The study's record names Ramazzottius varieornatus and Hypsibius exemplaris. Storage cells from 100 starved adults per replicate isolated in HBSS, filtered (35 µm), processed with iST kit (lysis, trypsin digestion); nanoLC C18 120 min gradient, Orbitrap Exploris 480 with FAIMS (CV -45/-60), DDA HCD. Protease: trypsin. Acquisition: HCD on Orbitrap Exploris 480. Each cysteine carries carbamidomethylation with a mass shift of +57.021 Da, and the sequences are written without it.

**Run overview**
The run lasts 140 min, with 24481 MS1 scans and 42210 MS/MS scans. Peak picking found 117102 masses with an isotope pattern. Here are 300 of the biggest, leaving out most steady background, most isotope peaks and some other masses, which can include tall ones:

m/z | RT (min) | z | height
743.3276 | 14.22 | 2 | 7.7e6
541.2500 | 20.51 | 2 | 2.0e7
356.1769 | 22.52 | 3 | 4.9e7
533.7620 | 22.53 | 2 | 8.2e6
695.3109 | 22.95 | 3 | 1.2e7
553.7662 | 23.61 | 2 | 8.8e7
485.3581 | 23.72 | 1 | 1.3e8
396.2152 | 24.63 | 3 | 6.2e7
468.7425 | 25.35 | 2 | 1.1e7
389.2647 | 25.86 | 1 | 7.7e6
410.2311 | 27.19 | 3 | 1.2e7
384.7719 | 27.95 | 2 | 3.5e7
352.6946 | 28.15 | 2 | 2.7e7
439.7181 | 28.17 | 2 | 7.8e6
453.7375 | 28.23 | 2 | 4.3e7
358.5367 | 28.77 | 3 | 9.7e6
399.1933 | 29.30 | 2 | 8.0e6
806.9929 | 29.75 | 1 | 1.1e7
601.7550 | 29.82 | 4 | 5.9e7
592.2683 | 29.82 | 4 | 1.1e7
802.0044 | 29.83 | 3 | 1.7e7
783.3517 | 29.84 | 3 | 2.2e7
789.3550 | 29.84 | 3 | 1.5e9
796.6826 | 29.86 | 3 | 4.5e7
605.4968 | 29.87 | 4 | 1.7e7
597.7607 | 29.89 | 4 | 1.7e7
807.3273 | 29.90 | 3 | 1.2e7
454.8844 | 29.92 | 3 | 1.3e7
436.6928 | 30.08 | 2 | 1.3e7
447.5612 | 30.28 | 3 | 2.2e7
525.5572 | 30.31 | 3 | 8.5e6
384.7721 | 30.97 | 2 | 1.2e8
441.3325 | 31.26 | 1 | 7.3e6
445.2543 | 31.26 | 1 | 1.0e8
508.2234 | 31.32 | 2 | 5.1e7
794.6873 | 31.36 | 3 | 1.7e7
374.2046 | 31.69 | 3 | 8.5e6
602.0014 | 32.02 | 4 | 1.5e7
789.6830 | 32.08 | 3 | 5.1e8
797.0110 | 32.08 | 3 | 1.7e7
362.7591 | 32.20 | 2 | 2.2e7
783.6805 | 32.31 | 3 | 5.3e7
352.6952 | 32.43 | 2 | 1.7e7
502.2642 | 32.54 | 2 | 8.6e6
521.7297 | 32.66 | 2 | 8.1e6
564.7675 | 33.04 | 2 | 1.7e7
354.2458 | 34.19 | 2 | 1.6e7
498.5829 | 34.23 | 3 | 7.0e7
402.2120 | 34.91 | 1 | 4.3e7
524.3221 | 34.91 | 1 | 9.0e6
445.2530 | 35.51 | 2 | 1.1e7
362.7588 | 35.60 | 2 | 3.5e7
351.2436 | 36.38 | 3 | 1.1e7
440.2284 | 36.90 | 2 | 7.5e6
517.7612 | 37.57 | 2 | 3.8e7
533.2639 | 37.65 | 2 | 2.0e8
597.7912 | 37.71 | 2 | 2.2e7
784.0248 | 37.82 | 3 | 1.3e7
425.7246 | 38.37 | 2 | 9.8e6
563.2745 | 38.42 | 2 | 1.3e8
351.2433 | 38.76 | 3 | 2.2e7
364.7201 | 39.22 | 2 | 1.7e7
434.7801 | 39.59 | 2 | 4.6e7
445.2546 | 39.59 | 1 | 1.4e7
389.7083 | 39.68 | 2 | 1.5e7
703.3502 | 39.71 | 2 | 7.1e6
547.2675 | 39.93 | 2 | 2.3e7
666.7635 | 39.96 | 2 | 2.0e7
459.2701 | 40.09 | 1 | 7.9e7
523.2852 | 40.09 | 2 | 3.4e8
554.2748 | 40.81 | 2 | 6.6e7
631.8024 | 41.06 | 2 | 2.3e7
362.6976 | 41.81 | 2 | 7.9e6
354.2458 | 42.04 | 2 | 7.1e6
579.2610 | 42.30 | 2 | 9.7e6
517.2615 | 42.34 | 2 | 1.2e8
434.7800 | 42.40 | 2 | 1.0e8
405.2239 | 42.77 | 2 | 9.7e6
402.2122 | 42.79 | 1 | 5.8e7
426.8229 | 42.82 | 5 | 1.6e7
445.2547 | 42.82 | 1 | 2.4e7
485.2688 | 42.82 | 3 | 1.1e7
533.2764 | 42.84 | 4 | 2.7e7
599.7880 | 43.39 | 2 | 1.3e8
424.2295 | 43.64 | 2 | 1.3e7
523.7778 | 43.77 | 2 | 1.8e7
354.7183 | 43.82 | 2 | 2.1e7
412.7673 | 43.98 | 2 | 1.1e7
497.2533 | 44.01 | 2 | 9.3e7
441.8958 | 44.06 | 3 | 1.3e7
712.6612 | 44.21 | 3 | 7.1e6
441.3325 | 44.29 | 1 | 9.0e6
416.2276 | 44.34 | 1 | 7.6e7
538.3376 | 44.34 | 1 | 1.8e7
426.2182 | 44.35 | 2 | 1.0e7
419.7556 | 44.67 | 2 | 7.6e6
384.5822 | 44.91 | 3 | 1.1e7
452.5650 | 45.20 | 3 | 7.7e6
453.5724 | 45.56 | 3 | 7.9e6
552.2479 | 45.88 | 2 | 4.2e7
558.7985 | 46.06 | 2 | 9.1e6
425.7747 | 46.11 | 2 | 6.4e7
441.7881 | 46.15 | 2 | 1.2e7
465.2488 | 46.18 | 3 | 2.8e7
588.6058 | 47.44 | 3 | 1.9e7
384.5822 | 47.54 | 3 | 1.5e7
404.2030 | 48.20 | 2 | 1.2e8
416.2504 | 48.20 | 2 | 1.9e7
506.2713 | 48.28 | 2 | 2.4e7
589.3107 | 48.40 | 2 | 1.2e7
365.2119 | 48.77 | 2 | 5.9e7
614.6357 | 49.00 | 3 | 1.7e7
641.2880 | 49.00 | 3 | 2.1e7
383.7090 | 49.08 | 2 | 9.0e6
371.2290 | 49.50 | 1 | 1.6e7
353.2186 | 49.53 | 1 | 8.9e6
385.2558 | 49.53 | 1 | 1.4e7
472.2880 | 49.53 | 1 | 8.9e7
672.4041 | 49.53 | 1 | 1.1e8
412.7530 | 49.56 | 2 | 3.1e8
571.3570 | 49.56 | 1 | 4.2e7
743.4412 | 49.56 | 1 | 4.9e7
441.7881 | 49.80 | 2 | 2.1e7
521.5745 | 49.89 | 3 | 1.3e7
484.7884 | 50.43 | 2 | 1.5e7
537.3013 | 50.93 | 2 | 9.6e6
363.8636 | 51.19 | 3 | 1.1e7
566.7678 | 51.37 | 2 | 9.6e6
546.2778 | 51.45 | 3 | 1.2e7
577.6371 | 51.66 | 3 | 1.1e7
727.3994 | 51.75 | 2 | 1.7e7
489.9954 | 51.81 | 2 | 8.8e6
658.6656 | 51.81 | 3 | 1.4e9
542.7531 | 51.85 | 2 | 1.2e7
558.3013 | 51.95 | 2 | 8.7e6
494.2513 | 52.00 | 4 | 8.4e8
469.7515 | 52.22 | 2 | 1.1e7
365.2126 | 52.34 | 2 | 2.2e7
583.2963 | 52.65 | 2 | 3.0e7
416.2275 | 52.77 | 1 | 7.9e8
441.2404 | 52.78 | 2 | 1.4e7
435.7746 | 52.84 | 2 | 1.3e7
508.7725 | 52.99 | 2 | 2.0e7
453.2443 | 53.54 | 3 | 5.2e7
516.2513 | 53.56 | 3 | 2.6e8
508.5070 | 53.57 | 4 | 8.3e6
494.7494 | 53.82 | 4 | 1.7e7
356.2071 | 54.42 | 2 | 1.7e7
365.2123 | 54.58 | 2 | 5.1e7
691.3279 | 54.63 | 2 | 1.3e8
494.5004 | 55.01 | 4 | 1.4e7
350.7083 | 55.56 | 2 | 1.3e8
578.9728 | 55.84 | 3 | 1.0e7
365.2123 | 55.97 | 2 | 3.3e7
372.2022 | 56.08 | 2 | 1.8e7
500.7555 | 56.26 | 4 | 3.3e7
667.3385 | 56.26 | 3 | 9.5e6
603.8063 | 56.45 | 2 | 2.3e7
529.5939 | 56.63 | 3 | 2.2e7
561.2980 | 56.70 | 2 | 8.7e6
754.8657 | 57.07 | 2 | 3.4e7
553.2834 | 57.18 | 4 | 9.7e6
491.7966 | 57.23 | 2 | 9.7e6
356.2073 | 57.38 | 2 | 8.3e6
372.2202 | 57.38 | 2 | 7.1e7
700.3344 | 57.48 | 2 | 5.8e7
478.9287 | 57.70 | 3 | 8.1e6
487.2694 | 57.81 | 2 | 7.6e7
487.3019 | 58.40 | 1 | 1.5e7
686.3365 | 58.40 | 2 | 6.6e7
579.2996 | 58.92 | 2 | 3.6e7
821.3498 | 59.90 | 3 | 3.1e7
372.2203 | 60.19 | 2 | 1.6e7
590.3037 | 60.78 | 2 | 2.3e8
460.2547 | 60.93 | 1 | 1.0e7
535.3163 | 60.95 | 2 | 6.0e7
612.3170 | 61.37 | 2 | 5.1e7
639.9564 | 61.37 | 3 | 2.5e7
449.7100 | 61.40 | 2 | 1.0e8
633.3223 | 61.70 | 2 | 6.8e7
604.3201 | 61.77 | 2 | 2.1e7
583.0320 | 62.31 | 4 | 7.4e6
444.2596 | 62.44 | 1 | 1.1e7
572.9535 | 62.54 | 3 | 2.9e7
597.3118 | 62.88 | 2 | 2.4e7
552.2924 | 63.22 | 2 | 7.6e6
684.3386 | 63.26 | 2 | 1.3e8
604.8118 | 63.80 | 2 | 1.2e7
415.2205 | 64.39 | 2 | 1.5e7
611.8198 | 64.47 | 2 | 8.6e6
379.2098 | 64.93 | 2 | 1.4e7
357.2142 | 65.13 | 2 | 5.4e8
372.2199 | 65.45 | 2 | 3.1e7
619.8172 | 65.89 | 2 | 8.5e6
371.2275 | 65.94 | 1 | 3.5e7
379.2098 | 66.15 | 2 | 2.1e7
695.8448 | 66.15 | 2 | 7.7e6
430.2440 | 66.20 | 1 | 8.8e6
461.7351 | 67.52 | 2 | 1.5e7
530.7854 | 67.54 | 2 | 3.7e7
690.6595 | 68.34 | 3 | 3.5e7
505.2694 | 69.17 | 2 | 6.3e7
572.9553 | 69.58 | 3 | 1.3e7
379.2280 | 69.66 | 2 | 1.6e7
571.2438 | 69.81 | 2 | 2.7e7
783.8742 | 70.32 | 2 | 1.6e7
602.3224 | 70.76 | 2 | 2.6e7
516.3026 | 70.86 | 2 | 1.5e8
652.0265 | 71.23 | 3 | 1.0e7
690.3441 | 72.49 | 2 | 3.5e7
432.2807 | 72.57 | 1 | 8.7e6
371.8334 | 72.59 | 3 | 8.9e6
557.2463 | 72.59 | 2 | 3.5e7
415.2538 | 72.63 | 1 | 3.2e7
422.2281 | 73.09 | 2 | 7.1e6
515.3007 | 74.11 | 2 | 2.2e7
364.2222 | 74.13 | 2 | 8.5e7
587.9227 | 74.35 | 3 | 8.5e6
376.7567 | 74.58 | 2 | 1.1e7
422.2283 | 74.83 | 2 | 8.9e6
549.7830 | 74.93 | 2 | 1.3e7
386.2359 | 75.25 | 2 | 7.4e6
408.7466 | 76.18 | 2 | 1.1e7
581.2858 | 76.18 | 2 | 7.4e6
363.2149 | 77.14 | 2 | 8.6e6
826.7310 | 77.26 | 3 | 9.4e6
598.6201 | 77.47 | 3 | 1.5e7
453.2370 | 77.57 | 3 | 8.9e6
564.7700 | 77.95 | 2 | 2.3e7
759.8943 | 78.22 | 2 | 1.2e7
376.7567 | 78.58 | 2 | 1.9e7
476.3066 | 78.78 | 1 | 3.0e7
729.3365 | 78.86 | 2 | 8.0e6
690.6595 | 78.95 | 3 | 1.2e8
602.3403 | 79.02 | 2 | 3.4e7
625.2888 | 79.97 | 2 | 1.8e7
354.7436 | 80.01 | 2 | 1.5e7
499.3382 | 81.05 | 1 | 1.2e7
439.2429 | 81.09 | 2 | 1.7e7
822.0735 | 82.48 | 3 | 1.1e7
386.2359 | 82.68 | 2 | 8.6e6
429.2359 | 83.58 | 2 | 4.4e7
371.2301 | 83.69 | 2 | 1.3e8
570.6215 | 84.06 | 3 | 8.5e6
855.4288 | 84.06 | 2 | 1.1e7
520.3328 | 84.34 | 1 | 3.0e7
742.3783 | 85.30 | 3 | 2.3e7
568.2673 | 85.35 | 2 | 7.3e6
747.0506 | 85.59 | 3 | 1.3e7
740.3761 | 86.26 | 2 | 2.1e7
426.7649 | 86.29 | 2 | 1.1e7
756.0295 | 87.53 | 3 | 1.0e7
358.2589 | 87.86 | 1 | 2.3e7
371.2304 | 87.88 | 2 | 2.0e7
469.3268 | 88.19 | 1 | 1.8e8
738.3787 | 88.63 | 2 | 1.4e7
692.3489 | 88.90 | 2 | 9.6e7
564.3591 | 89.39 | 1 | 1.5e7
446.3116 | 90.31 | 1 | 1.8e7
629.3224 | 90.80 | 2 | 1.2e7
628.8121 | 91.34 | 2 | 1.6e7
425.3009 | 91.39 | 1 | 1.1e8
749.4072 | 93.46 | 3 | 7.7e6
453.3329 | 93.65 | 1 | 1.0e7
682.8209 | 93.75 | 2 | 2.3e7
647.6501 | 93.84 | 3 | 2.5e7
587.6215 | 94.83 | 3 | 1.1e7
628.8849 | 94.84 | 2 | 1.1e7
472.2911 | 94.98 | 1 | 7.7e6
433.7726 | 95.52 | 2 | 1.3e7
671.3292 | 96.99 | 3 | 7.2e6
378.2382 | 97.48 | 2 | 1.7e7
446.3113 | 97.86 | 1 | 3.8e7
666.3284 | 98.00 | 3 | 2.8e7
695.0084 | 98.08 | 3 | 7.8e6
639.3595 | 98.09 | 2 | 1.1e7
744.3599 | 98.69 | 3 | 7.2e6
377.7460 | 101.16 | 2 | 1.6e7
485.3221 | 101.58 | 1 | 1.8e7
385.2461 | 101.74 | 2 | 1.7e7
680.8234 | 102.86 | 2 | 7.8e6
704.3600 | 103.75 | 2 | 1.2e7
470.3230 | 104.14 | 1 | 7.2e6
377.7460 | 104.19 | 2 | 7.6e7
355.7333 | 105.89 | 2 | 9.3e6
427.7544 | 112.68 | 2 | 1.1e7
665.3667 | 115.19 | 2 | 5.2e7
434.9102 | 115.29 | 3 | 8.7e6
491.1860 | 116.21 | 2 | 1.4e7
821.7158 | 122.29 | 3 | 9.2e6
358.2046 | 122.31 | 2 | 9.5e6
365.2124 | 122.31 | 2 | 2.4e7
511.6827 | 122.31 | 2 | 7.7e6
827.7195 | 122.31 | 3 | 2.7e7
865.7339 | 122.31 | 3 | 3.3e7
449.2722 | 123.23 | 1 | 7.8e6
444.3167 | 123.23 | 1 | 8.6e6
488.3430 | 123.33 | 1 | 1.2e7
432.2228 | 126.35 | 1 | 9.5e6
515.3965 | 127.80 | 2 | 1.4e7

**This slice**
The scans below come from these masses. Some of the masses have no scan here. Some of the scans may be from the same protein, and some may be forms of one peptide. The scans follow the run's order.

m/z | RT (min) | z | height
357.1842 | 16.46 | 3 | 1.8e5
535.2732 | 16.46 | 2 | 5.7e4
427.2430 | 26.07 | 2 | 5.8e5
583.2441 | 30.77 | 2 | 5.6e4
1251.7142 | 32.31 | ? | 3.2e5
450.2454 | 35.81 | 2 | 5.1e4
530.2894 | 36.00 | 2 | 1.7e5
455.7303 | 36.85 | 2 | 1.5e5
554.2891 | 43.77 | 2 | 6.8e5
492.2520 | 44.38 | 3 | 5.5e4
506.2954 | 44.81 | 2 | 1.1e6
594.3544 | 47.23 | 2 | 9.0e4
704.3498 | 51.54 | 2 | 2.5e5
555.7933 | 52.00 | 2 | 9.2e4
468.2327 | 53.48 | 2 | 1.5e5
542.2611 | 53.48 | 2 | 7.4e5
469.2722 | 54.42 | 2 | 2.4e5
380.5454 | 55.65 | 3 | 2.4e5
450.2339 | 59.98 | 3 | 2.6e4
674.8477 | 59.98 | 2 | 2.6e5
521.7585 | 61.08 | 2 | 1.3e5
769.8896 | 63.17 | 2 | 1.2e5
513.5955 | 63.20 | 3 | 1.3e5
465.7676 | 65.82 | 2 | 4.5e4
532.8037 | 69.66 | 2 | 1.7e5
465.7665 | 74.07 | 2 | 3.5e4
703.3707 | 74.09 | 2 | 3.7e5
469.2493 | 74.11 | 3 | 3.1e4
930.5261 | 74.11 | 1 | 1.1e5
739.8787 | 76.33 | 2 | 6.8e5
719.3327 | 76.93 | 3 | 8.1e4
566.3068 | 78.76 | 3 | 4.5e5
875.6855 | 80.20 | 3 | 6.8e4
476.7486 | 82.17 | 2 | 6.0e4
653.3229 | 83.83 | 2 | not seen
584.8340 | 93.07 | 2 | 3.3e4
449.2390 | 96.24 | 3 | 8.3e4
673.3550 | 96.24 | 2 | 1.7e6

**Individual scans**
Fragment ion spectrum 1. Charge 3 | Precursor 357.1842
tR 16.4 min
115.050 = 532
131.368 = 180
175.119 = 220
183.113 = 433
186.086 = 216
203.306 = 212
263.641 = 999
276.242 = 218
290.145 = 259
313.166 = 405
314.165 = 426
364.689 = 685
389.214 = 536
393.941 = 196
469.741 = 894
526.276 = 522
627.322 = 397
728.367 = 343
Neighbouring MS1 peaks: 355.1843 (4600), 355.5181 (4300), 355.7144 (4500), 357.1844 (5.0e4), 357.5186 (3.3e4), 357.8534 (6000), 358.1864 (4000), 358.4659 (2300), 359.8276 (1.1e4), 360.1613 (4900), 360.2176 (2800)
ID: GGQVTTHVDR
Confidence: 99%
Alternative assignments: -
Protein: Annexin (BV898_00396, A0A1W0XD98)
Annotation:
263.641 → y4(2+)
469.741 → y8-17(2+)
364.689 → y6(2+)
389.214 → y3
115.050 → b2
526.276 → y4
314.165 → y5(2+)
627.322 → y5
728.367 → y6
290.145 → y2
175.119 → y1
186.086 → internal GQ

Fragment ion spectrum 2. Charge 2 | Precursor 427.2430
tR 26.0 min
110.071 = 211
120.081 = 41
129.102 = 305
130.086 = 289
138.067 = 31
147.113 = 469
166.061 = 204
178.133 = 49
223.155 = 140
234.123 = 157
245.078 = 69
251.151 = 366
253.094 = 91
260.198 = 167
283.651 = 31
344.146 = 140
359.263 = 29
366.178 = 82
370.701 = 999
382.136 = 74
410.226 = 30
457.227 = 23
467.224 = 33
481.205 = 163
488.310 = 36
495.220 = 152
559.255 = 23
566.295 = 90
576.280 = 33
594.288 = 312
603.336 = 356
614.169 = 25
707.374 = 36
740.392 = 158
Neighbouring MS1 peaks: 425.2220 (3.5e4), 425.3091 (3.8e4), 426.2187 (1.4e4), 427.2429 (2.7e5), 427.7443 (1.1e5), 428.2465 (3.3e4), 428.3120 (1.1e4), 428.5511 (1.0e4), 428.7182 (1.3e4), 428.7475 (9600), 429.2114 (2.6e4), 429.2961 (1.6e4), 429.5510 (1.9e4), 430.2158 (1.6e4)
ID: LHDEVLK
Confidence: 99%
Alternative assignments: -
Protein: Small ribosomal subunit protein uS5 (BV898_10615, A0A1W0WJC6)
Annotation:
370.701 → y6(2+)
147.113 → y1
251.151 → b2
603.336 → y5
594.288 → b5
129.102 → y1-18
130.086 → y1-17
110.071 → imm(H)
260.198 → y2
481.205 → internal HDEV
740.392 → y6
495.220 → b4
344.146 → internal DEV
223.155 → a2
253.094 → internal HD
566.295 → a5
366.178 → b3
382.136 → internal HDE
245.078 → internal DE
707.374 → b6
488.310 → y4
467.224 → a4
576.280 → b5-18
359.263 → y3
457.227 → internal DEVL

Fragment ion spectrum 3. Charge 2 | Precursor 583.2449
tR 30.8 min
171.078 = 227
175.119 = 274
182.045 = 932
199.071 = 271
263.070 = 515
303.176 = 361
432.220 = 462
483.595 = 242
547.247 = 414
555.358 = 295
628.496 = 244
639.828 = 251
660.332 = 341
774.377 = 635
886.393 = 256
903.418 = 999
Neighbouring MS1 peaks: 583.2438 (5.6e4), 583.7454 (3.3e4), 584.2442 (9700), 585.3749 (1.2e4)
ID: DM(ox)ENLDEQR
Confidence: 99%
Alternative assignments: -
Protein: serine--tRNA ligase (BV898_09829, A0A1W0WLJ0)
Annotation:
903.418 → y7
774.377 → y6
263.070 → b2
432.220 → y3
547.247 → y4
303.176 → y2
660.332 → y5
175.119 → y1
199.071 → b2-64
886.393 → y7-17

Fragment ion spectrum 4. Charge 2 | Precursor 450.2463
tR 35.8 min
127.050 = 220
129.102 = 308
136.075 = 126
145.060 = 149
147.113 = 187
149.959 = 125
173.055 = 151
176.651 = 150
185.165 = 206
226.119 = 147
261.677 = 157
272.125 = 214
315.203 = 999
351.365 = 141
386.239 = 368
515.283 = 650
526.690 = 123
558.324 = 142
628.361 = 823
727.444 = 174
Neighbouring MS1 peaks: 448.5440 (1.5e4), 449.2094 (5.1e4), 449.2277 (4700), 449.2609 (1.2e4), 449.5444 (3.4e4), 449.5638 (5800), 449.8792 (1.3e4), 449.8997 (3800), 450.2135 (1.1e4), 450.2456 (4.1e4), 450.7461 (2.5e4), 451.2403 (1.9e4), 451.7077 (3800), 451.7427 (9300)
ID: GDVIEAPAK
Confidence: 99%
Alternative assignments: -
Protein: Succinate-semialdehyde dehydrogenase (BV898_10884, A0A1W0WIE4)
Annotation:
315.203 → y3
628.361 → y6
515.283 → y5
386.239 → y4
129.102 → y1-18
272.125 → b3
147.113 → y1
727.444 → y7
173.055 → b2
145.060 → a2

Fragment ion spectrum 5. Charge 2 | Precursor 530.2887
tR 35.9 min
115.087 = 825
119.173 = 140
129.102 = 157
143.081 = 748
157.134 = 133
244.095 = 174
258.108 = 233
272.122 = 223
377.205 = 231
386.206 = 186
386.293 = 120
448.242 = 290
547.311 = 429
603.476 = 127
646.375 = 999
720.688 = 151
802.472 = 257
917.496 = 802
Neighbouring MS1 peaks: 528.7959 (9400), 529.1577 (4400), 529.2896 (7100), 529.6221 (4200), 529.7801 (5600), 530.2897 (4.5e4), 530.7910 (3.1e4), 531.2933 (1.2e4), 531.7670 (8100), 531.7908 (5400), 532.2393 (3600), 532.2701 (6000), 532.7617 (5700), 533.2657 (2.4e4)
ID: AADGVVVATEK
Confidence: 99%
Alternative assignments: -
Protein: Proteasome subunit alpha type (BV898_16775, A0A9X6NFZ9)
Annotation:
646.375 → y6
115.087 → a2
917.496 → y9
143.081 → b2
547.311 → y5
448.242 → y4
802.472 → y8
258.108 → b3
377.205 → y3
244.095 → internal ADG
129.102 → y1-18

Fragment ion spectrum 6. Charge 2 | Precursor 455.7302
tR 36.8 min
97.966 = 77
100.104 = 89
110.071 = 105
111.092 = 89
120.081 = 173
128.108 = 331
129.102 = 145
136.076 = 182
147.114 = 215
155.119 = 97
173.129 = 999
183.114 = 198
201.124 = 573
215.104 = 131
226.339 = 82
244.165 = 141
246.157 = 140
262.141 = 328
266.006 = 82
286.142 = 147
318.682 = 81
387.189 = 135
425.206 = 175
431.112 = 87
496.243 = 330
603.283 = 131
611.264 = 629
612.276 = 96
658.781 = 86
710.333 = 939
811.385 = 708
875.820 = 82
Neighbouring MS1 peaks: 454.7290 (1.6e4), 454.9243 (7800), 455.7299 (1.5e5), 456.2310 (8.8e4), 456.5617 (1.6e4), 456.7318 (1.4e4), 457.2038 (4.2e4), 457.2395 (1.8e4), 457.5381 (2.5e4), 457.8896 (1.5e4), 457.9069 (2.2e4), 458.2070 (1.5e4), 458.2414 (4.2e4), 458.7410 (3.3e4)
ID: VTVDAYDK
Confidence: 99%
Alternative assignments: -
Protein: Annexin (BV898_00396, A0A1W0XD98)
Annotation:
173.129 → a2
710.333 → y6
811.385 → y7
611.264 → y5
201.124 → b2
496.243 → y4
262.141 → y2
147.114 → y1
183.114 → b2-18
136.076 → imm(Y)
425.206 → y3
286.142 → internal VDA
129.102 → y1-18
387.189 → internal TVDA
215.104 → internal VD

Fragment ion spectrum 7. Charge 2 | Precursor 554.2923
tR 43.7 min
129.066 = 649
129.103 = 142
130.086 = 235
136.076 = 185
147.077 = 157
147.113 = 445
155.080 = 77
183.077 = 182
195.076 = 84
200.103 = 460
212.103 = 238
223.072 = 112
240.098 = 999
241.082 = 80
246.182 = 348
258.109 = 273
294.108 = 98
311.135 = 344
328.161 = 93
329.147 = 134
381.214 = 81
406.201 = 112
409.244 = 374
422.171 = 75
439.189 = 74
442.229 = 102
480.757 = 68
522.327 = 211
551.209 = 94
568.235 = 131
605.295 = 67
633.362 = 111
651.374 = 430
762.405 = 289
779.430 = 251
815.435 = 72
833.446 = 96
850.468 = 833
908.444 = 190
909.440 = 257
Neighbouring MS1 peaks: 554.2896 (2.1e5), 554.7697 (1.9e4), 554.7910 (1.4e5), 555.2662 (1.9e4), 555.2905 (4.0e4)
ID: EQAQELYVK
Confidence: 90%
Alternative assignments: -
Protein: Putative acyl-CoA-binding protein (P0C8L7)
Annotation:
240.098 → b2-18
850.468 → y7
200.103 → internal QA
147.113 → y1
651.374 → y5
409.244 → y3
246.182 → y2
311.135 → b3-18
762.405 → y6-17
258.109 → b2
779.430 → y6
130.086 → y1-17
522.327 → y4
136.076 → imm(Y)
129.103 → y1-18
329.147 → b3
568.235 → b5-18
633.362 → y5-18
442.229 → internal AQEL
833.446 → y7-17
328.161 → internal QAQ
381.214 → y6-18(2+)
241.082 → b2-17
439.189 → b4-18
480.757 → y8-18(2+)

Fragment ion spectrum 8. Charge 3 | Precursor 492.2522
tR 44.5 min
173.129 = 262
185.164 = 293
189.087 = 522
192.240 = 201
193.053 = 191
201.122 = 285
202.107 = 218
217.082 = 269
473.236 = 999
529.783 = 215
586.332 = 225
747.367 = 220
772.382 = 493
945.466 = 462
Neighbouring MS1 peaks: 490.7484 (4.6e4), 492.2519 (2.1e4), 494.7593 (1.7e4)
ID: SESILPTAEDREK
Confidence: 90%
Alternative assignments: -
Protein: ADP-ribosylation factor-like protein 8A (BV898_01855, A0A1W0X9W1)
Annotation:
473.236 → y8(2+)
189.087 → a2
945.466 → y8
201.122 → internal SI
217.082 → b2
173.129 → internal SI-28
747.367 → y6
529.783 → y9(2+)

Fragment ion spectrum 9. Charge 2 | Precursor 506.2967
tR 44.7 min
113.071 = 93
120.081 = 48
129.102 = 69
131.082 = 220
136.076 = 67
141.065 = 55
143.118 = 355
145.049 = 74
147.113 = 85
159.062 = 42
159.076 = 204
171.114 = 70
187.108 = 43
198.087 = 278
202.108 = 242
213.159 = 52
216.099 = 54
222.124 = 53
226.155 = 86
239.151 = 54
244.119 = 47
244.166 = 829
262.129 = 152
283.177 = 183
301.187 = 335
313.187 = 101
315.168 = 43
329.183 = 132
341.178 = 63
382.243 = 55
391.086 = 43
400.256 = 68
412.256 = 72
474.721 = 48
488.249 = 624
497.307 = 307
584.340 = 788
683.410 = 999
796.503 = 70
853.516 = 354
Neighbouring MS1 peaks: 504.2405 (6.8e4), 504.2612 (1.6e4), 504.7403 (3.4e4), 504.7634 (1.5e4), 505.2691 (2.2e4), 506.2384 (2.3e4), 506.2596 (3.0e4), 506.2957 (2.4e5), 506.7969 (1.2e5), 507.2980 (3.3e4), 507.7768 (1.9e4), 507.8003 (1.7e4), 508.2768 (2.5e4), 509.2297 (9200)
ID: GTGIVSGPVPK
Confidence: 99%
Alternative assignments: -
Protein: Small ribosomal subunit protein uS5 (BV898_10615, A0A1W0WJC6)
Annotation:
683.410 → y7
244.166 → y2
584.340 → y6
143.118 → internal GI-28
853.516 → y9
301.187 → a4
497.307 → y5
198.087 → b3-18
131.082 → a2
159.076 → b2
329.183 → b4
226.155 → y2-18
147.113 → y1
171.114 → internal GI
129.102 → y1-18
141.065 → b2-18
216.099 → b3
213.159 → internal IV
187.108 → internal VS

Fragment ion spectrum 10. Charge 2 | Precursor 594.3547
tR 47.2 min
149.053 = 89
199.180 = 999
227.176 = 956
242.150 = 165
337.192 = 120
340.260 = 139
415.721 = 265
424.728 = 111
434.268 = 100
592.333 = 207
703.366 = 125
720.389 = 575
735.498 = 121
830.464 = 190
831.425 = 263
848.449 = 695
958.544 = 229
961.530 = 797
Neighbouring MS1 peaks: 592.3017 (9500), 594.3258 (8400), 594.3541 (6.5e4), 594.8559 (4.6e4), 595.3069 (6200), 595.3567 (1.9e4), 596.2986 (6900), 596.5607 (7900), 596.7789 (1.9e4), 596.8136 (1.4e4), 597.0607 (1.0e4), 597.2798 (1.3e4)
ID: ILIQQSASTVK
Confidence: 99%
Alternative assignments: -
Protein: Succinate-semialdehyde dehydrogenase (BV898_10884, A0A1W0WIE4)
Annotation:
199.180 → a2
227.176 → b2
961.530 → y9
848.449 → y8
720.389 → y7
415.721 → y8-18(2+)
831.425 → y8-17
592.333 → y6
242.150 → internal IQ
340.260 → b3
703.366 → y7-17
424.728 → y8(2+)

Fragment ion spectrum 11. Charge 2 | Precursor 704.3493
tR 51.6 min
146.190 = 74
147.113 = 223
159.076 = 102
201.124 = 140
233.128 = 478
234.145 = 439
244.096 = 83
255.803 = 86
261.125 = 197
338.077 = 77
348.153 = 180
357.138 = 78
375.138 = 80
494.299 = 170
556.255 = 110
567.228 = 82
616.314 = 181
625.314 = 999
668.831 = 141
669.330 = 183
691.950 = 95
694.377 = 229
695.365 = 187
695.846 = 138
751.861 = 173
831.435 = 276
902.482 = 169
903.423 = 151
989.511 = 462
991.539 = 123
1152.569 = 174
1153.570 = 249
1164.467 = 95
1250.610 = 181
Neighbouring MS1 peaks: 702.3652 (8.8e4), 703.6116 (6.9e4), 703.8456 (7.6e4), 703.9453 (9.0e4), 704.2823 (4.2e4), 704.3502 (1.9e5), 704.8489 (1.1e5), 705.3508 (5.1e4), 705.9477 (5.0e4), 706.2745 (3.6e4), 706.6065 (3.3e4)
ID: ASPYSAHAEFLSK
Confidence: 99%
Alternative assignments: -
Protein: Small ribosomal subunit protein uS5 (BV898_10615, A0A1W0WJC6)
Annotation:
625.314 → y11(2+)
233.128 → internal PY-28
989.511 → y9
234.145 → y2
831.435 → y7
1153.570 → y10 M+1
694.377 → y6
147.113 → y1
261.125 → internal PY
669.330 → y12(2+) M+1
616.314 → y11-18(2+)
348.153 → internal SPY
1152.569 → y10
494.299 → y4
902.482 → y8
668.831 → y12(2+)
201.124 → internal LS
556.255 → internal PYSAH
159.076 → b2

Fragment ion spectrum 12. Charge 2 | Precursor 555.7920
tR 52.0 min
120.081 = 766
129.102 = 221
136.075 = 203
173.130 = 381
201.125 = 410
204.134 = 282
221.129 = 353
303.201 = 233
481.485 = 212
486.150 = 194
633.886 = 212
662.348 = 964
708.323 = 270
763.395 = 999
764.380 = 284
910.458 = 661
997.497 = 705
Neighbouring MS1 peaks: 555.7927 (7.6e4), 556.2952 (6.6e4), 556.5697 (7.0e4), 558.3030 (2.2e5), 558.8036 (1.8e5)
ID: ISFTGSTNVGK
Confidence: 99%
Alternative assignments: -
Protein: Succinate-semialdehyde dehydrogenase (BV898_10884, A0A1W0WIE4)
Annotation:
763.395 → y8
662.348 → y7
120.081 → imm(F)
997.497 → y10
910.458 → y9
201.125 → b2
173.130 → a2
204.134 → y2
303.201 → y3
129.102 → y1-18

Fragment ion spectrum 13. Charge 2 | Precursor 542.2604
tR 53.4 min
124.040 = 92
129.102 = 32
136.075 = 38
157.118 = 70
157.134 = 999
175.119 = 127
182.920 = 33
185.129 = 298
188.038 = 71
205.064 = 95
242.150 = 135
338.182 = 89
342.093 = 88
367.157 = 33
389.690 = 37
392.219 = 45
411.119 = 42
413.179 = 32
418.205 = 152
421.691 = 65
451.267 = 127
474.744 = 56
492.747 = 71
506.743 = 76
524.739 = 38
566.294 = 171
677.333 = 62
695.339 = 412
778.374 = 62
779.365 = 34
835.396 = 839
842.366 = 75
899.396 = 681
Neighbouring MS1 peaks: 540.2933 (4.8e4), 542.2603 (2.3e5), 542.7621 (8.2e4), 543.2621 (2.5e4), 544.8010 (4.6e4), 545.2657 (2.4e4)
ID: ALGM(ox)EDIYR
Confidence: 99%
Alternative assignments: -
Protein: Farnesyl pyrophosphate synthase (BV898_05916, A0A1W0WY65)
Annotation:
157.134 → a2
835.396 → y7-64
899.396 → y7
695.339 → y5
185.129 → b2
566.294 → y4
242.150 → b3
175.119 → y1
451.267 → y3
205.064 → internal GM(ox)
338.182 → y2
506.743 → y8(2+)
842.366 → y6
421.691 → y6(2+)
677.333 → y5-18
778.374 → y6-64
474.744 → y8-64(2+)
136.075 → imm(Y)
389.690 → y6-64(2+)
413.179 → y6-17(2+)

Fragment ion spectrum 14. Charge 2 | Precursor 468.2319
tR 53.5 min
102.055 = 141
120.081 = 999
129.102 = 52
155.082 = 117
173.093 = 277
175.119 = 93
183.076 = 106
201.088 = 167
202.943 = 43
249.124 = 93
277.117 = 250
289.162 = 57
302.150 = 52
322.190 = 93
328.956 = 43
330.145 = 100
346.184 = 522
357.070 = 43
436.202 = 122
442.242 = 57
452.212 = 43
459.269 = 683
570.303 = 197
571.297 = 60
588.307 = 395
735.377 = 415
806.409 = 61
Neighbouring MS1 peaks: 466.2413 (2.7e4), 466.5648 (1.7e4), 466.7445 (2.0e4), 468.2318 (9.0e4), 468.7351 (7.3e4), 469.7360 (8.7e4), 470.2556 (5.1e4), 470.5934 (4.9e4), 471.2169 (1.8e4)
ID: EAFELGNR
Confidence: 99%
Alternative assignments: -
Protein: N-acetyltransferase domain-containing protein (BV898_18458, A0A9X6RNV4)
Annotation:
120.081 → imm(F)
459.269 → y4
346.184 → y3
735.377 → y6
588.307 → y5
173.093 → a2
277.117 → internal FE
570.303 → y5-18
201.088 → b2
102.055 → a1
183.076 → b2-18
330.145 → b3-18
249.124 → internal FE-28
175.119 → y1
806.409 → y7
442.242 → y4-17
289.162 → y2

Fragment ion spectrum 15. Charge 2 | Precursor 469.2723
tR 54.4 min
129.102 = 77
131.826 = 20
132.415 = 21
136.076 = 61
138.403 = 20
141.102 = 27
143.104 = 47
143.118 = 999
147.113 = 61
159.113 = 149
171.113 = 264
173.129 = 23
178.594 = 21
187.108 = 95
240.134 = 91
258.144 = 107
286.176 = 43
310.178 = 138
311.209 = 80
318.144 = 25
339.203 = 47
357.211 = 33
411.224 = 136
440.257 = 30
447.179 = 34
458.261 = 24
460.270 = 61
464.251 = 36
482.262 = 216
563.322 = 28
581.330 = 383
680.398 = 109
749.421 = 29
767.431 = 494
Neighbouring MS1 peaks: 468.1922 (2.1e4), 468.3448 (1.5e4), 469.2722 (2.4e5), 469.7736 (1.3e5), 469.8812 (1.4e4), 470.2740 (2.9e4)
ID: GLSVVATYK
Confidence: 99%
Alternative assignments: -
Protein: Farnesyl pyrophosphate synthase (BV898_05916, A0A1W0WY65)
Annotation:
143.118 → a2
767.431 → y7
581.330 → y5
171.113 → b2
482.262 → y4
159.113 → internal SV-28
310.178 → y2
411.224 → y3
680.398 → y6
258.144 → b3
187.108 → internal SV
240.134 → b3-18
129.102 → y1-18
136.076 → imm(Y)
147.113 → y1
460.270 → prec-18(2+)
339.203 → b4-18
286.176 → internal SVV
464.251 → y4-18
357.211 → b4
749.421 → y7-18
563.322 → y5-18

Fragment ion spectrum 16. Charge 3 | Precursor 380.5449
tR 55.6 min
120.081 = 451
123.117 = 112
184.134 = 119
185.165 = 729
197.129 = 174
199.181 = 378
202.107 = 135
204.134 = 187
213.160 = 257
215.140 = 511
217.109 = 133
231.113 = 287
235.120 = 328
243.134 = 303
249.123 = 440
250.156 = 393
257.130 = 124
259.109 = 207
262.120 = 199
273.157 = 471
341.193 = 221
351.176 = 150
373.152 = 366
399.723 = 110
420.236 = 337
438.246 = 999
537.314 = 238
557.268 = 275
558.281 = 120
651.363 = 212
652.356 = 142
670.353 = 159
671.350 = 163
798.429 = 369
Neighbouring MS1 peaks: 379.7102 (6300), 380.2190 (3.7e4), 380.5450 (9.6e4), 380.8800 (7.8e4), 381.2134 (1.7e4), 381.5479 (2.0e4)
ID: VLEFNVPHGK
Confidence: 99%
Alternative assignments: -
Protein: Farnesyl pyrophosphate synthase (BV898_05916, A0A1W0WY65)
Annotation:
438.246 → y4
185.165 → a2
120.081 → imm(F)
798.429 → y7
420.236 → y4-18
213.160 → b2
537.314 → y5
341.193 → y3
651.363 → y6
204.134 → y2
399.723 → y7(2+)

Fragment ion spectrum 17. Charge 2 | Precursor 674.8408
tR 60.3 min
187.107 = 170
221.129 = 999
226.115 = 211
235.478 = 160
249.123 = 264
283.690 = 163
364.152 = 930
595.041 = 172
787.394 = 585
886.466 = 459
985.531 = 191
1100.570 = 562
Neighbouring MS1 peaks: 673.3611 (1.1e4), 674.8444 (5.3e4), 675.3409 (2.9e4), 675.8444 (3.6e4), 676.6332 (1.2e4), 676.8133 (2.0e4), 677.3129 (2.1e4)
ID: TFDVVNPATQEK
Confidence: 90%
Alternative assignments: -
Protein: Succinate-semialdehyde dehydrogenase (BV898_10884, A0A1W0WIE4)
Annotation:
221.129 → a2
364.152 → b3
787.394 → y7
1100.570 → y10
886.466 → y8
249.123 → b2
985.531 → y9

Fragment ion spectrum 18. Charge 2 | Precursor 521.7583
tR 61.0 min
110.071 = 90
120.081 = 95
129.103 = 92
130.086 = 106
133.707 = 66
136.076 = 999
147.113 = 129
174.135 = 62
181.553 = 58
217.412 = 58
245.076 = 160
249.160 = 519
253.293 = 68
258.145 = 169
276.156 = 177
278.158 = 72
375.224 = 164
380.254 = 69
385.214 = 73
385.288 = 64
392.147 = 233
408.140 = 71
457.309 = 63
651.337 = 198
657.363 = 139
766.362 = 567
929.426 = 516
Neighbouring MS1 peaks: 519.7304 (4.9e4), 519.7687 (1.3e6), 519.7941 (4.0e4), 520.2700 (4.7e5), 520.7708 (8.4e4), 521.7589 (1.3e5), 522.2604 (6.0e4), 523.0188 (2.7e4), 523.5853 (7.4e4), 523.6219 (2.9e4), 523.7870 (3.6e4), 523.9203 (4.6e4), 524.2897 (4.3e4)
ID: IYDEFVEK
Confidence: 99%
Alternative assignments: -
Protein: Succinate-semialdehyde dehydrogenase (BV898_10884, A0A1W0WIE4)
Annotation:
136.076 → imm(Y)
766.362 → y6
249.160 → a2
929.426 → y7
392.147 → internal DEF
651.337 → y5
276.156 → y2
258.145 → y2-18
375.224 → y3
245.076 → internal DE
147.113 → y1
130.086 → y1-17
120.081 → imm(F)
129.103 → y1-18
408.140 → internal YDE

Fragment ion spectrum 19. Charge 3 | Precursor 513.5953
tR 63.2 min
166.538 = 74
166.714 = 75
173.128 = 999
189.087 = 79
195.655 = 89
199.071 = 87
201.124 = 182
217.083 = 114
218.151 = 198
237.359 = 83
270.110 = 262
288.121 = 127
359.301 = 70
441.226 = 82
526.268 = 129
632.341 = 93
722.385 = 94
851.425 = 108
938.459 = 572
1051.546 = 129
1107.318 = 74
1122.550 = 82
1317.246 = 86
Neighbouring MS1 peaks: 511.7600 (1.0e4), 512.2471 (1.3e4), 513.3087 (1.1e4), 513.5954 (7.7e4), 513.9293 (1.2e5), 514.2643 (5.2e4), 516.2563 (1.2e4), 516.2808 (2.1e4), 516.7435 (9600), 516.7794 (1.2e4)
ID: SLDTAISEGFKGDAK
Confidence: 90%
Alternative assignments: -
Protein: Annexin (BV898_00396, A0A1W0XD98)
Annotation:
173.128 → a2
938.459 → y9
270.110 → internal DTA-18
218.151 → y2
201.124 → b2
1051.546 → y10
288.121 → internal DTA
217.083 → internal DT
851.425 → y8
722.385 → y7
199.071 → internal DT-18
189.087 → internal DT-28

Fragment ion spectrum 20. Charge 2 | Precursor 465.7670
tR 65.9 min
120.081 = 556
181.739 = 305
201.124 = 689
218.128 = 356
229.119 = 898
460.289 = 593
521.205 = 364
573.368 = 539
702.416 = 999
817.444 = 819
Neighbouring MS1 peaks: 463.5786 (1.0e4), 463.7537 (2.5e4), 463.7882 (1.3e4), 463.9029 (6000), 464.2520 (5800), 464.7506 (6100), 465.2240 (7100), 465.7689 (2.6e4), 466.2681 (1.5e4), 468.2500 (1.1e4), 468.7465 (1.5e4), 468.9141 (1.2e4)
ID: LDELTALR
Confidence: 99%
Alternative assignments: -
Protein: Serine/threonine-protein phosphatase (BV898_07462, A0A1W0WTH7)
Annotation:
702.416 → y6
229.119 → b2
817.444 → y7
201.124 → a2
460.289 → y4
573.368 → y5

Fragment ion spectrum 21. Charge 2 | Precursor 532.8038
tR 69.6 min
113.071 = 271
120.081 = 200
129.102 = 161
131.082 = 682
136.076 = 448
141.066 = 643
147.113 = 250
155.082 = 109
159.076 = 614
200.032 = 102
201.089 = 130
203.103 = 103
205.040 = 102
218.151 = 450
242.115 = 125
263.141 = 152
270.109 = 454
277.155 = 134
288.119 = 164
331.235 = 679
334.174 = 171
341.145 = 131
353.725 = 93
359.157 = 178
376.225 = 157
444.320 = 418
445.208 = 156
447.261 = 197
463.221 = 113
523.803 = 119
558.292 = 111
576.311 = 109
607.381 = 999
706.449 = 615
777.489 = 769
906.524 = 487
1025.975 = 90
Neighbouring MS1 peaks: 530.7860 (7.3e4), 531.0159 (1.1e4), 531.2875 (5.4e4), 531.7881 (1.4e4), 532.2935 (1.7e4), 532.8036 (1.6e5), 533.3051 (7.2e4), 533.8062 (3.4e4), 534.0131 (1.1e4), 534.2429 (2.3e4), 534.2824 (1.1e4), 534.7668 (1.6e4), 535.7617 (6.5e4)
ID: GTEAVYLLAK
Confidence: 99%
Alternative assignments: -
Protein: N-acetyltransferase domain-containing protein (BV898_18458, A0A9X6RNV4)
Annotation:
607.381 → y5
777.489 → y7
131.082 → a2
331.235 → y3
141.066 → b2-18
706.449 → y6
159.076 → b2
906.524 → y8
270.109 → b3-18
218.151 → y2
136.076 → imm(Y)
444.320 → y4
147.113 → y1
447.261 → internal AVYL
359.157 → b4
334.174 → internal AVY
288.119 → b3
129.102 → y1-18
376.225 → internal VYL
263.141 → internal VY
277.155 → internal YL
341.145 → b4-18
201.089 → internal EA
523.803 → prec-18(2+)
463.221 → internal EAVY
353.725 → y6(2+)

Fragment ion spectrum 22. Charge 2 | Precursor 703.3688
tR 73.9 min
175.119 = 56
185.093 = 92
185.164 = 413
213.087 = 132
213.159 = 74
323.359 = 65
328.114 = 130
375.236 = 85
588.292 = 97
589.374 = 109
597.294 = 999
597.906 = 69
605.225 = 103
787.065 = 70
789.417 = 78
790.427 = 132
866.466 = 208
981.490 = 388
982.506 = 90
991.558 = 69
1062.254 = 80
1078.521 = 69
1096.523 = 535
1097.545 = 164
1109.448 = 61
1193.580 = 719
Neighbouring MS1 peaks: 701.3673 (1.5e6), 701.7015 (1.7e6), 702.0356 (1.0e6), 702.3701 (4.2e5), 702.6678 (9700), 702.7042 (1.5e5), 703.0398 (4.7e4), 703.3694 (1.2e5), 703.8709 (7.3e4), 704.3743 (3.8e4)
ID: VLPDDYNTLTVR
Confidence: 99%
Alternative assignments: -
Protein: Uncharacterized protein (BV898_03515, A0A1W0X580)
Annotation:
597.294 → y10(2+)
1193.580 → y10
1096.523 → y9
185.164 → a2
981.490 → y8
866.466 → y7
213.087 → internal PD
328.114 → internal PDD
589.374 → y5
588.292 → y10-18(2+)
185.093 → internal PD-28
375.236 → y3
213.159 → b2
1078.521 → y9-18
175.119 → y1

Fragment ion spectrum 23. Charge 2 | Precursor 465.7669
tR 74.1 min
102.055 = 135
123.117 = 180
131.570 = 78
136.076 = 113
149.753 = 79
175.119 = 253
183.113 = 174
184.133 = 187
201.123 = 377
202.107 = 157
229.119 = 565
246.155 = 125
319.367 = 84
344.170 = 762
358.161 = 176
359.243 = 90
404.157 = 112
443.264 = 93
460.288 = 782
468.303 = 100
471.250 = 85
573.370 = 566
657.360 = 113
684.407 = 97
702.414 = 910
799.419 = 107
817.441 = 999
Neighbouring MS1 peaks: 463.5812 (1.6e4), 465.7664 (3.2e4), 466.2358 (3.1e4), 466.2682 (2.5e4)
Same precursor as scan 20, but 8 min later. Recurring here: scan 20's b2, y4, y5, y6 and y7.
ID: LDELTALR
Confidence: 99%
Alternative assignments: -
Protein: Serine/threonine-protein phosphatase (BV898_07462, A0A1W0WTH7)
Annotation:
817.441 → y7
702.414 → y6
460.288 → y4
573.370 → y5
229.119 → b2
201.123 → a2
175.119 → y1
358.161 → b3
102.055 → imm(E)
684.407 → y6-18
443.264 → y4-17
359.243 → y3

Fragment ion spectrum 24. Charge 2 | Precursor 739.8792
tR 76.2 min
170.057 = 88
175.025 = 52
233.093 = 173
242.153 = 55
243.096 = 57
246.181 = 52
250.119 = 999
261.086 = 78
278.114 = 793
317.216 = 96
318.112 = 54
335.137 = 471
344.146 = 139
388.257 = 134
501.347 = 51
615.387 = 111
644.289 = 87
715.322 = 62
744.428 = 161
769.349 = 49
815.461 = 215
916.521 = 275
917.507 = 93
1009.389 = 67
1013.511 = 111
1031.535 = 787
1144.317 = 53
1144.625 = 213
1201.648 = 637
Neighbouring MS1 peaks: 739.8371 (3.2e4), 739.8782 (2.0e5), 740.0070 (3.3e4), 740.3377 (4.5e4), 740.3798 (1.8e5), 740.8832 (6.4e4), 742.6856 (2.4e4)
ID: NYGIDTAENIAAVK
Confidence: 99%
Alternative assignments: -
Protein: Farnesyl pyrophosphate synthase (BV898_05916, A0A1W0WY65)
Annotation:
250.119 → a2
278.114 → b2
1031.535 → y10
1201.648 → y12
335.137 → b3
916.521 → y9
815.461 → y8
1144.625 → y11
744.428 → y7
388.257 → y4
615.387 → y6
1013.511 → y10-18
317.216 → y3
261.086 → b2-17
242.153 → internal AAV
318.112 → b3-17
246.181 → y2
501.347 → y5

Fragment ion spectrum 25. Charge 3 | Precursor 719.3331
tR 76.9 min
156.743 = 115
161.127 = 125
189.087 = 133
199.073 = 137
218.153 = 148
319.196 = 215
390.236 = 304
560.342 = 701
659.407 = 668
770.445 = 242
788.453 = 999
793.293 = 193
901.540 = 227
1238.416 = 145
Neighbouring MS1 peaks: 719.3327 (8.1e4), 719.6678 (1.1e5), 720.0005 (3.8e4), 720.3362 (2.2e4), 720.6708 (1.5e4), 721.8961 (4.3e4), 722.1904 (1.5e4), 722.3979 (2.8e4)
ID: ESFDGQM(ox)TDNNIEVGIATAK
Confidence: 90%
Alternative assignments: -
Protein: Proteasome subunit alpha type (BV898_16775, A0A9X6NFZ9)
Annotation:
788.453 → y8
560.342 → y6
659.407 → y7
390.236 → y4
770.445 → y8-18
901.540 → y9
319.196 → y3
793.293 → b7-18
218.153 → y2
1238.416 → b11-17
199.073 → b2-18
189.087 → a2

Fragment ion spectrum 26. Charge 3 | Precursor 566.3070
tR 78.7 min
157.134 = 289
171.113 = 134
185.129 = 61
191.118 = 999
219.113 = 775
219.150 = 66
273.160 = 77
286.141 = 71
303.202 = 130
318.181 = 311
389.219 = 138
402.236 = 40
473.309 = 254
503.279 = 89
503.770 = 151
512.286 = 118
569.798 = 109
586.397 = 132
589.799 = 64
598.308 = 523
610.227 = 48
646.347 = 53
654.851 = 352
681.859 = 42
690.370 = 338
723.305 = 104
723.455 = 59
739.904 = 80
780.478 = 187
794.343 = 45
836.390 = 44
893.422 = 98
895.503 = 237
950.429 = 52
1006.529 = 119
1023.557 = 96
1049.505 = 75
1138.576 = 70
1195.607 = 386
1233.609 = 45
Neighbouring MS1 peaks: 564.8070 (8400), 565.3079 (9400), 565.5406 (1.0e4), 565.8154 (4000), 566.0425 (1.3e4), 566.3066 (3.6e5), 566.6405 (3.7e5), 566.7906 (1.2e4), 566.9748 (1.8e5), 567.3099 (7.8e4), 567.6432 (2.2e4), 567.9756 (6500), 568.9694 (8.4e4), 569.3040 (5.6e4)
ID: AFVAIGDQDGHIGLGVK
Confidence: 99%
Alternative assignments: -
Protein: Small ribosomal subunit protein uS5 (BV898_10615, A0A1W0WJC6)
Annotation:
191.118 → a2
219.113 → b2
598.308 → y12(2+)
1195.607 → y12
654.851 → y13(2+)
690.370 → y14(2+)
318.181 → b3
157.134 → internal AI-28
473.309 → y5
895.503 → y9
780.478 → y8
503.770 → y10-17(2+)
389.219 → b4
171.113 → internal VA
586.397 → y6
303.202 → y3
1006.529 → y10-17
512.286 → y10(2+)
569.798 → y11(2+)
1023.557 → y10
503.279 → y10-18(2+)
739.904 → y15(2+)
286.141 → internal IGD
589.799 → y12-17(2+)
185.129 → internal AI
723.455 → y7
681.859 → y14-17(2+)

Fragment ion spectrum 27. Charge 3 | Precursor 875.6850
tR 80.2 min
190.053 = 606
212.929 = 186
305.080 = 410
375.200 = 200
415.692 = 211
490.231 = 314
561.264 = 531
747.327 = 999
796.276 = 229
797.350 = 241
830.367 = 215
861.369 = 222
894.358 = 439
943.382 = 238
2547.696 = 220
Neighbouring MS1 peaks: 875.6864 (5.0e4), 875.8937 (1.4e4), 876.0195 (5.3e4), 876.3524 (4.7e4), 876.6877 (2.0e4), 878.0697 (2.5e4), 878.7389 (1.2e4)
ID: (ac)-M(ox)DIEIHAGEGGGDDFEM(ox)GEADAER
Confidence: 90%
Alternative assignments: -
Protein: RNA-binding protein 8A (BV898_08083, A0A1W0WRF3)
Annotation:
747.327 → y7
190.053 → b1
561.264 → y5
894.358 → y8
305.080 → b2
490.231 → y4
797.350 → b6
830.367 → y8-64
375.200 → y3

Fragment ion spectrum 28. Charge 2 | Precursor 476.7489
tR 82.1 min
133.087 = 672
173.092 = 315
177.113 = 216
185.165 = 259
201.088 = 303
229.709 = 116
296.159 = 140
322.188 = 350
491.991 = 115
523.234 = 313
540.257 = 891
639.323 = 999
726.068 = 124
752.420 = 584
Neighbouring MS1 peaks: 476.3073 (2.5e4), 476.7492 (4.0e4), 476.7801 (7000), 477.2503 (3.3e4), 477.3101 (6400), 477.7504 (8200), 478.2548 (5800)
ID: EALVW(diox)FR
Confidence: 90%
Alternative assignments: -
Protein: Farnesyl pyrophosphate synthase (BV898_05916, A0A1W0WY65)
Annotation:
639.323 → y4
540.257 → y3
752.420 → y5
322.188 → y2
173.092 → a2
523.234 → y3-17
201.088 → b2
296.159 → b3-18

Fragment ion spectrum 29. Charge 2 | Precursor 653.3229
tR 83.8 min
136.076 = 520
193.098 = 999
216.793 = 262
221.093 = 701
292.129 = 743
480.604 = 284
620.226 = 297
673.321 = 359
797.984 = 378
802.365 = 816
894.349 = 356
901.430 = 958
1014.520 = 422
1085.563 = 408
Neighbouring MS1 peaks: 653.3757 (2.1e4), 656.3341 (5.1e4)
ID: GYALVEYESFK
Confidence: 99%
Alternative assignments: -
Protein: RNA-binding protein 8A (BV898_08083, A0A1W0WRF3)
Annotation:
193.098 → a2
901.430 → y7
802.365 → y6
292.129 → b3
221.093 → b2
136.076 → imm(Y)
1014.520 → y8
1085.563 → y9
673.321 → y5

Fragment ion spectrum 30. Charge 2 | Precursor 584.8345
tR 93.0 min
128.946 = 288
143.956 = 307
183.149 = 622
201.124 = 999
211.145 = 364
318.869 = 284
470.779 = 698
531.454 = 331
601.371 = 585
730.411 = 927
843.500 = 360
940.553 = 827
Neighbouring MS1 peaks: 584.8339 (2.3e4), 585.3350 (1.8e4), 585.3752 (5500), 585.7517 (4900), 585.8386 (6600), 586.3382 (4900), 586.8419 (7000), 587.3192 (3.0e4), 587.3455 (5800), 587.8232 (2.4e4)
ID: DIPLEVVVER
Confidence: 90%
Alternative assignments: -
Protein: ADP-ribosylation factor-like protein 8A (BV898_01855, A0A1W0X9W1)
Annotation:
201.124 → a2
730.411 → y6
940.553 → y8
470.779 → y8(2+)
183.149 → internal IP-28
601.371 → y5
211.145 → internal IP
843.500 → y7

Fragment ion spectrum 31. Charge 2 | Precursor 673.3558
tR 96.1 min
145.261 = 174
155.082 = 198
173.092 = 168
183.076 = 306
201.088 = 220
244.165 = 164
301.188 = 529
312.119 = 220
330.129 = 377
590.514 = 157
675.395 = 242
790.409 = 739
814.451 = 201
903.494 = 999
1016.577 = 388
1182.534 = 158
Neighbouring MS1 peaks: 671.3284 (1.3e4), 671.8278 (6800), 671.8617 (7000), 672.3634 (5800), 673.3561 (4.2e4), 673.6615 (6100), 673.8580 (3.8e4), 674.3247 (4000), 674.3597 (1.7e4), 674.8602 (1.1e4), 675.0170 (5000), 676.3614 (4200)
ID: EAEIIDNFLGPK
Confidence: 99%
Alternative assignments: -
Protein: Small ribosomal subunit protein uS5 (BV898_10615, A0A1W0WJC6)
Annotation:
903.494 → y8
790.409 → y7
301.188 → y3
1016.577 → y9
330.129 → b3
183.076 → b2-18
201.088 → b2
312.119 → b3-18
155.082 → internal GP
173.092 → a2
244.165 → y2

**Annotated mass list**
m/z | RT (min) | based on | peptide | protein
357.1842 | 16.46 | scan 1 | GGQVTTHVDR | Annexin (A0A1W0XD98)
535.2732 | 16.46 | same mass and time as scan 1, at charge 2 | GGQVTTHVDR | Annexin (A0A1W0XD98)
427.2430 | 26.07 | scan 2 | LHDEVLK | Small ribosomal subunit protein uS5 (A0A1W0WJC6)
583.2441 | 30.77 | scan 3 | DM(ox)ENLDEQR | serine--tRNA ligase (A0A1W0WLJ0)
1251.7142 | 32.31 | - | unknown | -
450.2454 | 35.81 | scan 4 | GDVIEAPAK | Succinate-semialdehyde dehydrogenase (A0A1W0WIE4)
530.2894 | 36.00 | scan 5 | AADGVVVATEK | Proteasome subunit alpha type (A0A9X6NFZ9)
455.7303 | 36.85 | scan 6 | VTVDAYDK | Annexin (A0A1W0XD98)
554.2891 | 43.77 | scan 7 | EQAQELYVK | Putative acyl-CoA-binding protein (P0C8L7)
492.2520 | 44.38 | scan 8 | SESILPTAEDREK | ADP-ribosylation factor-like protein 8A (A0A1W0X9W1)
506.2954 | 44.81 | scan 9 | GTGIVSGPVPK | Small ribosomal subunit protein uS5 (A0A1W0WJC6)
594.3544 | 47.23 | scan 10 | ILIQQSASTVK | Succinate-semialdehyde dehydrogenase (A0A1W0WIE4)
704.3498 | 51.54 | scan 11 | ASPYSAHAEFLSK | Small ribosomal subunit protein uS5 (A0A1W0WJC6)
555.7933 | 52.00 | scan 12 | ISFTGSTNVGK | Succinate-semialdehyde dehydrogenase (A0A1W0WIE4)
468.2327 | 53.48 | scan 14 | EAFELGNR | N-acetyltransferase domain-containing protein (A0A9X6RNV4)
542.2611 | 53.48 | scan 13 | ALGM(ox)EDIYR | Farnesyl pyrophosphate synthase (A0A1W0WY65)
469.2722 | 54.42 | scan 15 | GLSVVATYK | Farnesyl pyrophosphate synthase (A0A1W0WY65)
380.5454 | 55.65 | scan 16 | VLEFNVPHGK | Farnesyl pyrophosphate synthase (A0A1W0WY65)
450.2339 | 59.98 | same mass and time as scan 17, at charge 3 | TFDVVNPATQEK | Succinate-semialdehyde dehydrogenase (A0A1W0WIE4)
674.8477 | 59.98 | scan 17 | TFDVVNPATQEK | Succinate-semialdehyde dehydrogenase (A0A1W0WIE4)
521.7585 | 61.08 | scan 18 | IYDEFVEK | Succinate-semialdehyde dehydrogenase (A0A1W0WIE4)
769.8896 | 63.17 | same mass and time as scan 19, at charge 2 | SLDTAISEGFKGDAK | Annexin (A0A1W0XD98)
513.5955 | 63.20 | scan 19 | SLDTAISEGFKGDAK | Annexin (A0A1W0XD98)
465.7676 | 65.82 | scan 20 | LDELTALR | Serine/threonine-protein phosphatase (A0A1W0WTH7)
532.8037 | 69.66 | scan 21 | GTEAVYLLAK | N-acetyltransferase domain-containing protein (A0A9X6RNV4)
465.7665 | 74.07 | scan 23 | LDELTALR | Serine/threonine-protein phosphatase (A0A1W0WTH7)
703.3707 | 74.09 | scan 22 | VLPDDYNTLTVR | Uncharacterized protein (A0A1W0X580)
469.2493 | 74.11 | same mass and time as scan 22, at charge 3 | VLPDDYNTLTVR | Uncharacterized protein (A0A1W0X580)
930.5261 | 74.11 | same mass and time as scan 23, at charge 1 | LDELTALR | Serine/threonine-protein phosphatase (A0A1W0WTH7)
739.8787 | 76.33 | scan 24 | NYGIDTAENIAAVK | Farnesyl pyrophosphate synthase (A0A1W0WY65)
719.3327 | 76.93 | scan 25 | ESFDGQM(ox)TDNNIEVGIATAK | Proteasome subunit alpha type (A0A9X6NFZ9)
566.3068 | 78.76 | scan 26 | AFVAIGDQDGHIGLGVK | Small ribosomal subunit protein uS5 (A0A1W0WJC6)
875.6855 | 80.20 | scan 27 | (ac)-M(ox)DIEIHAGEGGGDDFEM(ox)GEADAER | RNA-binding protein 8A (A0A1W0WRF3)
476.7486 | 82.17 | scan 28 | EALVW(diox)FR | Farnesyl pyrophosphate synthase (A0A1W0WY65)
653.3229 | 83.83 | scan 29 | GYALVEYESFK | RNA-binding protein 8A (A0A1W0WRF3)
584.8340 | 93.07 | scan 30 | DIPLEVVVER | ADP-ribosylation factor-like protein 8A (A0A1W0X9W1)
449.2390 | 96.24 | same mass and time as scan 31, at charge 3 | EAEIIDNFLGPK | Small ribosomal subunit protein uS5 (A0A1W0WJC6)
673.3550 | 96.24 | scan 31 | EAEIIDNFLGPK | Small ribosomal subunit protein uS5 (A0A1W0WJC6)

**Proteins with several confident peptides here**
- Scans 1, 6 and 19: 3 peptides of Annexin (BV898_00396, A0A1W0XD98). These scans cover residues 21-30, 65-72 and 364-378 of its 392 residues.
- Scans 2, 9, 11, 26 and 31: 5 peptides of Small ribosomal subunit protein uS5 (BV898_10615, A0A1W0WJC6). These scans cover residues 83-101, 119-135, 194-204 and 256-268 of its 276 residues.
- Scans 4, 10, 12, 17 and 18: 5 peptides of Succinate-semialdehyde dehydrogenase (BV898_10884, A0A1W0WIE4). These scans cover residues 86-97, 187-195, 289-310 and 361-368 of its 544 residues.
- Scans 5 and 25: 2 peptides of Proteasome subunit alpha type (BV898_16775, A0A9X6NFZ9). These scans cover residues 41-51 and 198-217 of its 236 residues.
- Scans 8 and 30: 2 peptides of ADP-ribosylation factor-like protein 8A (BV898_01855, A0A1W0X9W1). These scans cover residues 110-122 and 696-705 of its 954 residues.
- Scans 13, 15, 16, 24 and 28: 5 peptides of Farnesyl pyrophosphate synthase (BV898_05916, A0A1W0WY65). These scans cover residues 151-157, 159-168, 172-180, 401-414 and 419-427 of its 465 residues.
- Scans 14 and 21: 2 peptides of N-acetyltransferase domain-containing protein (BV898_18458, A0A9X6RNV4). These scans cover residues 127-144 of its 230 residues.
- Scans 27 and 29: 2 peptides of RNA-binding protein 8A (BV898_08083, A0A1W0WRF3). These scans cover residues 1-24 and 120-130 of its 162 residues.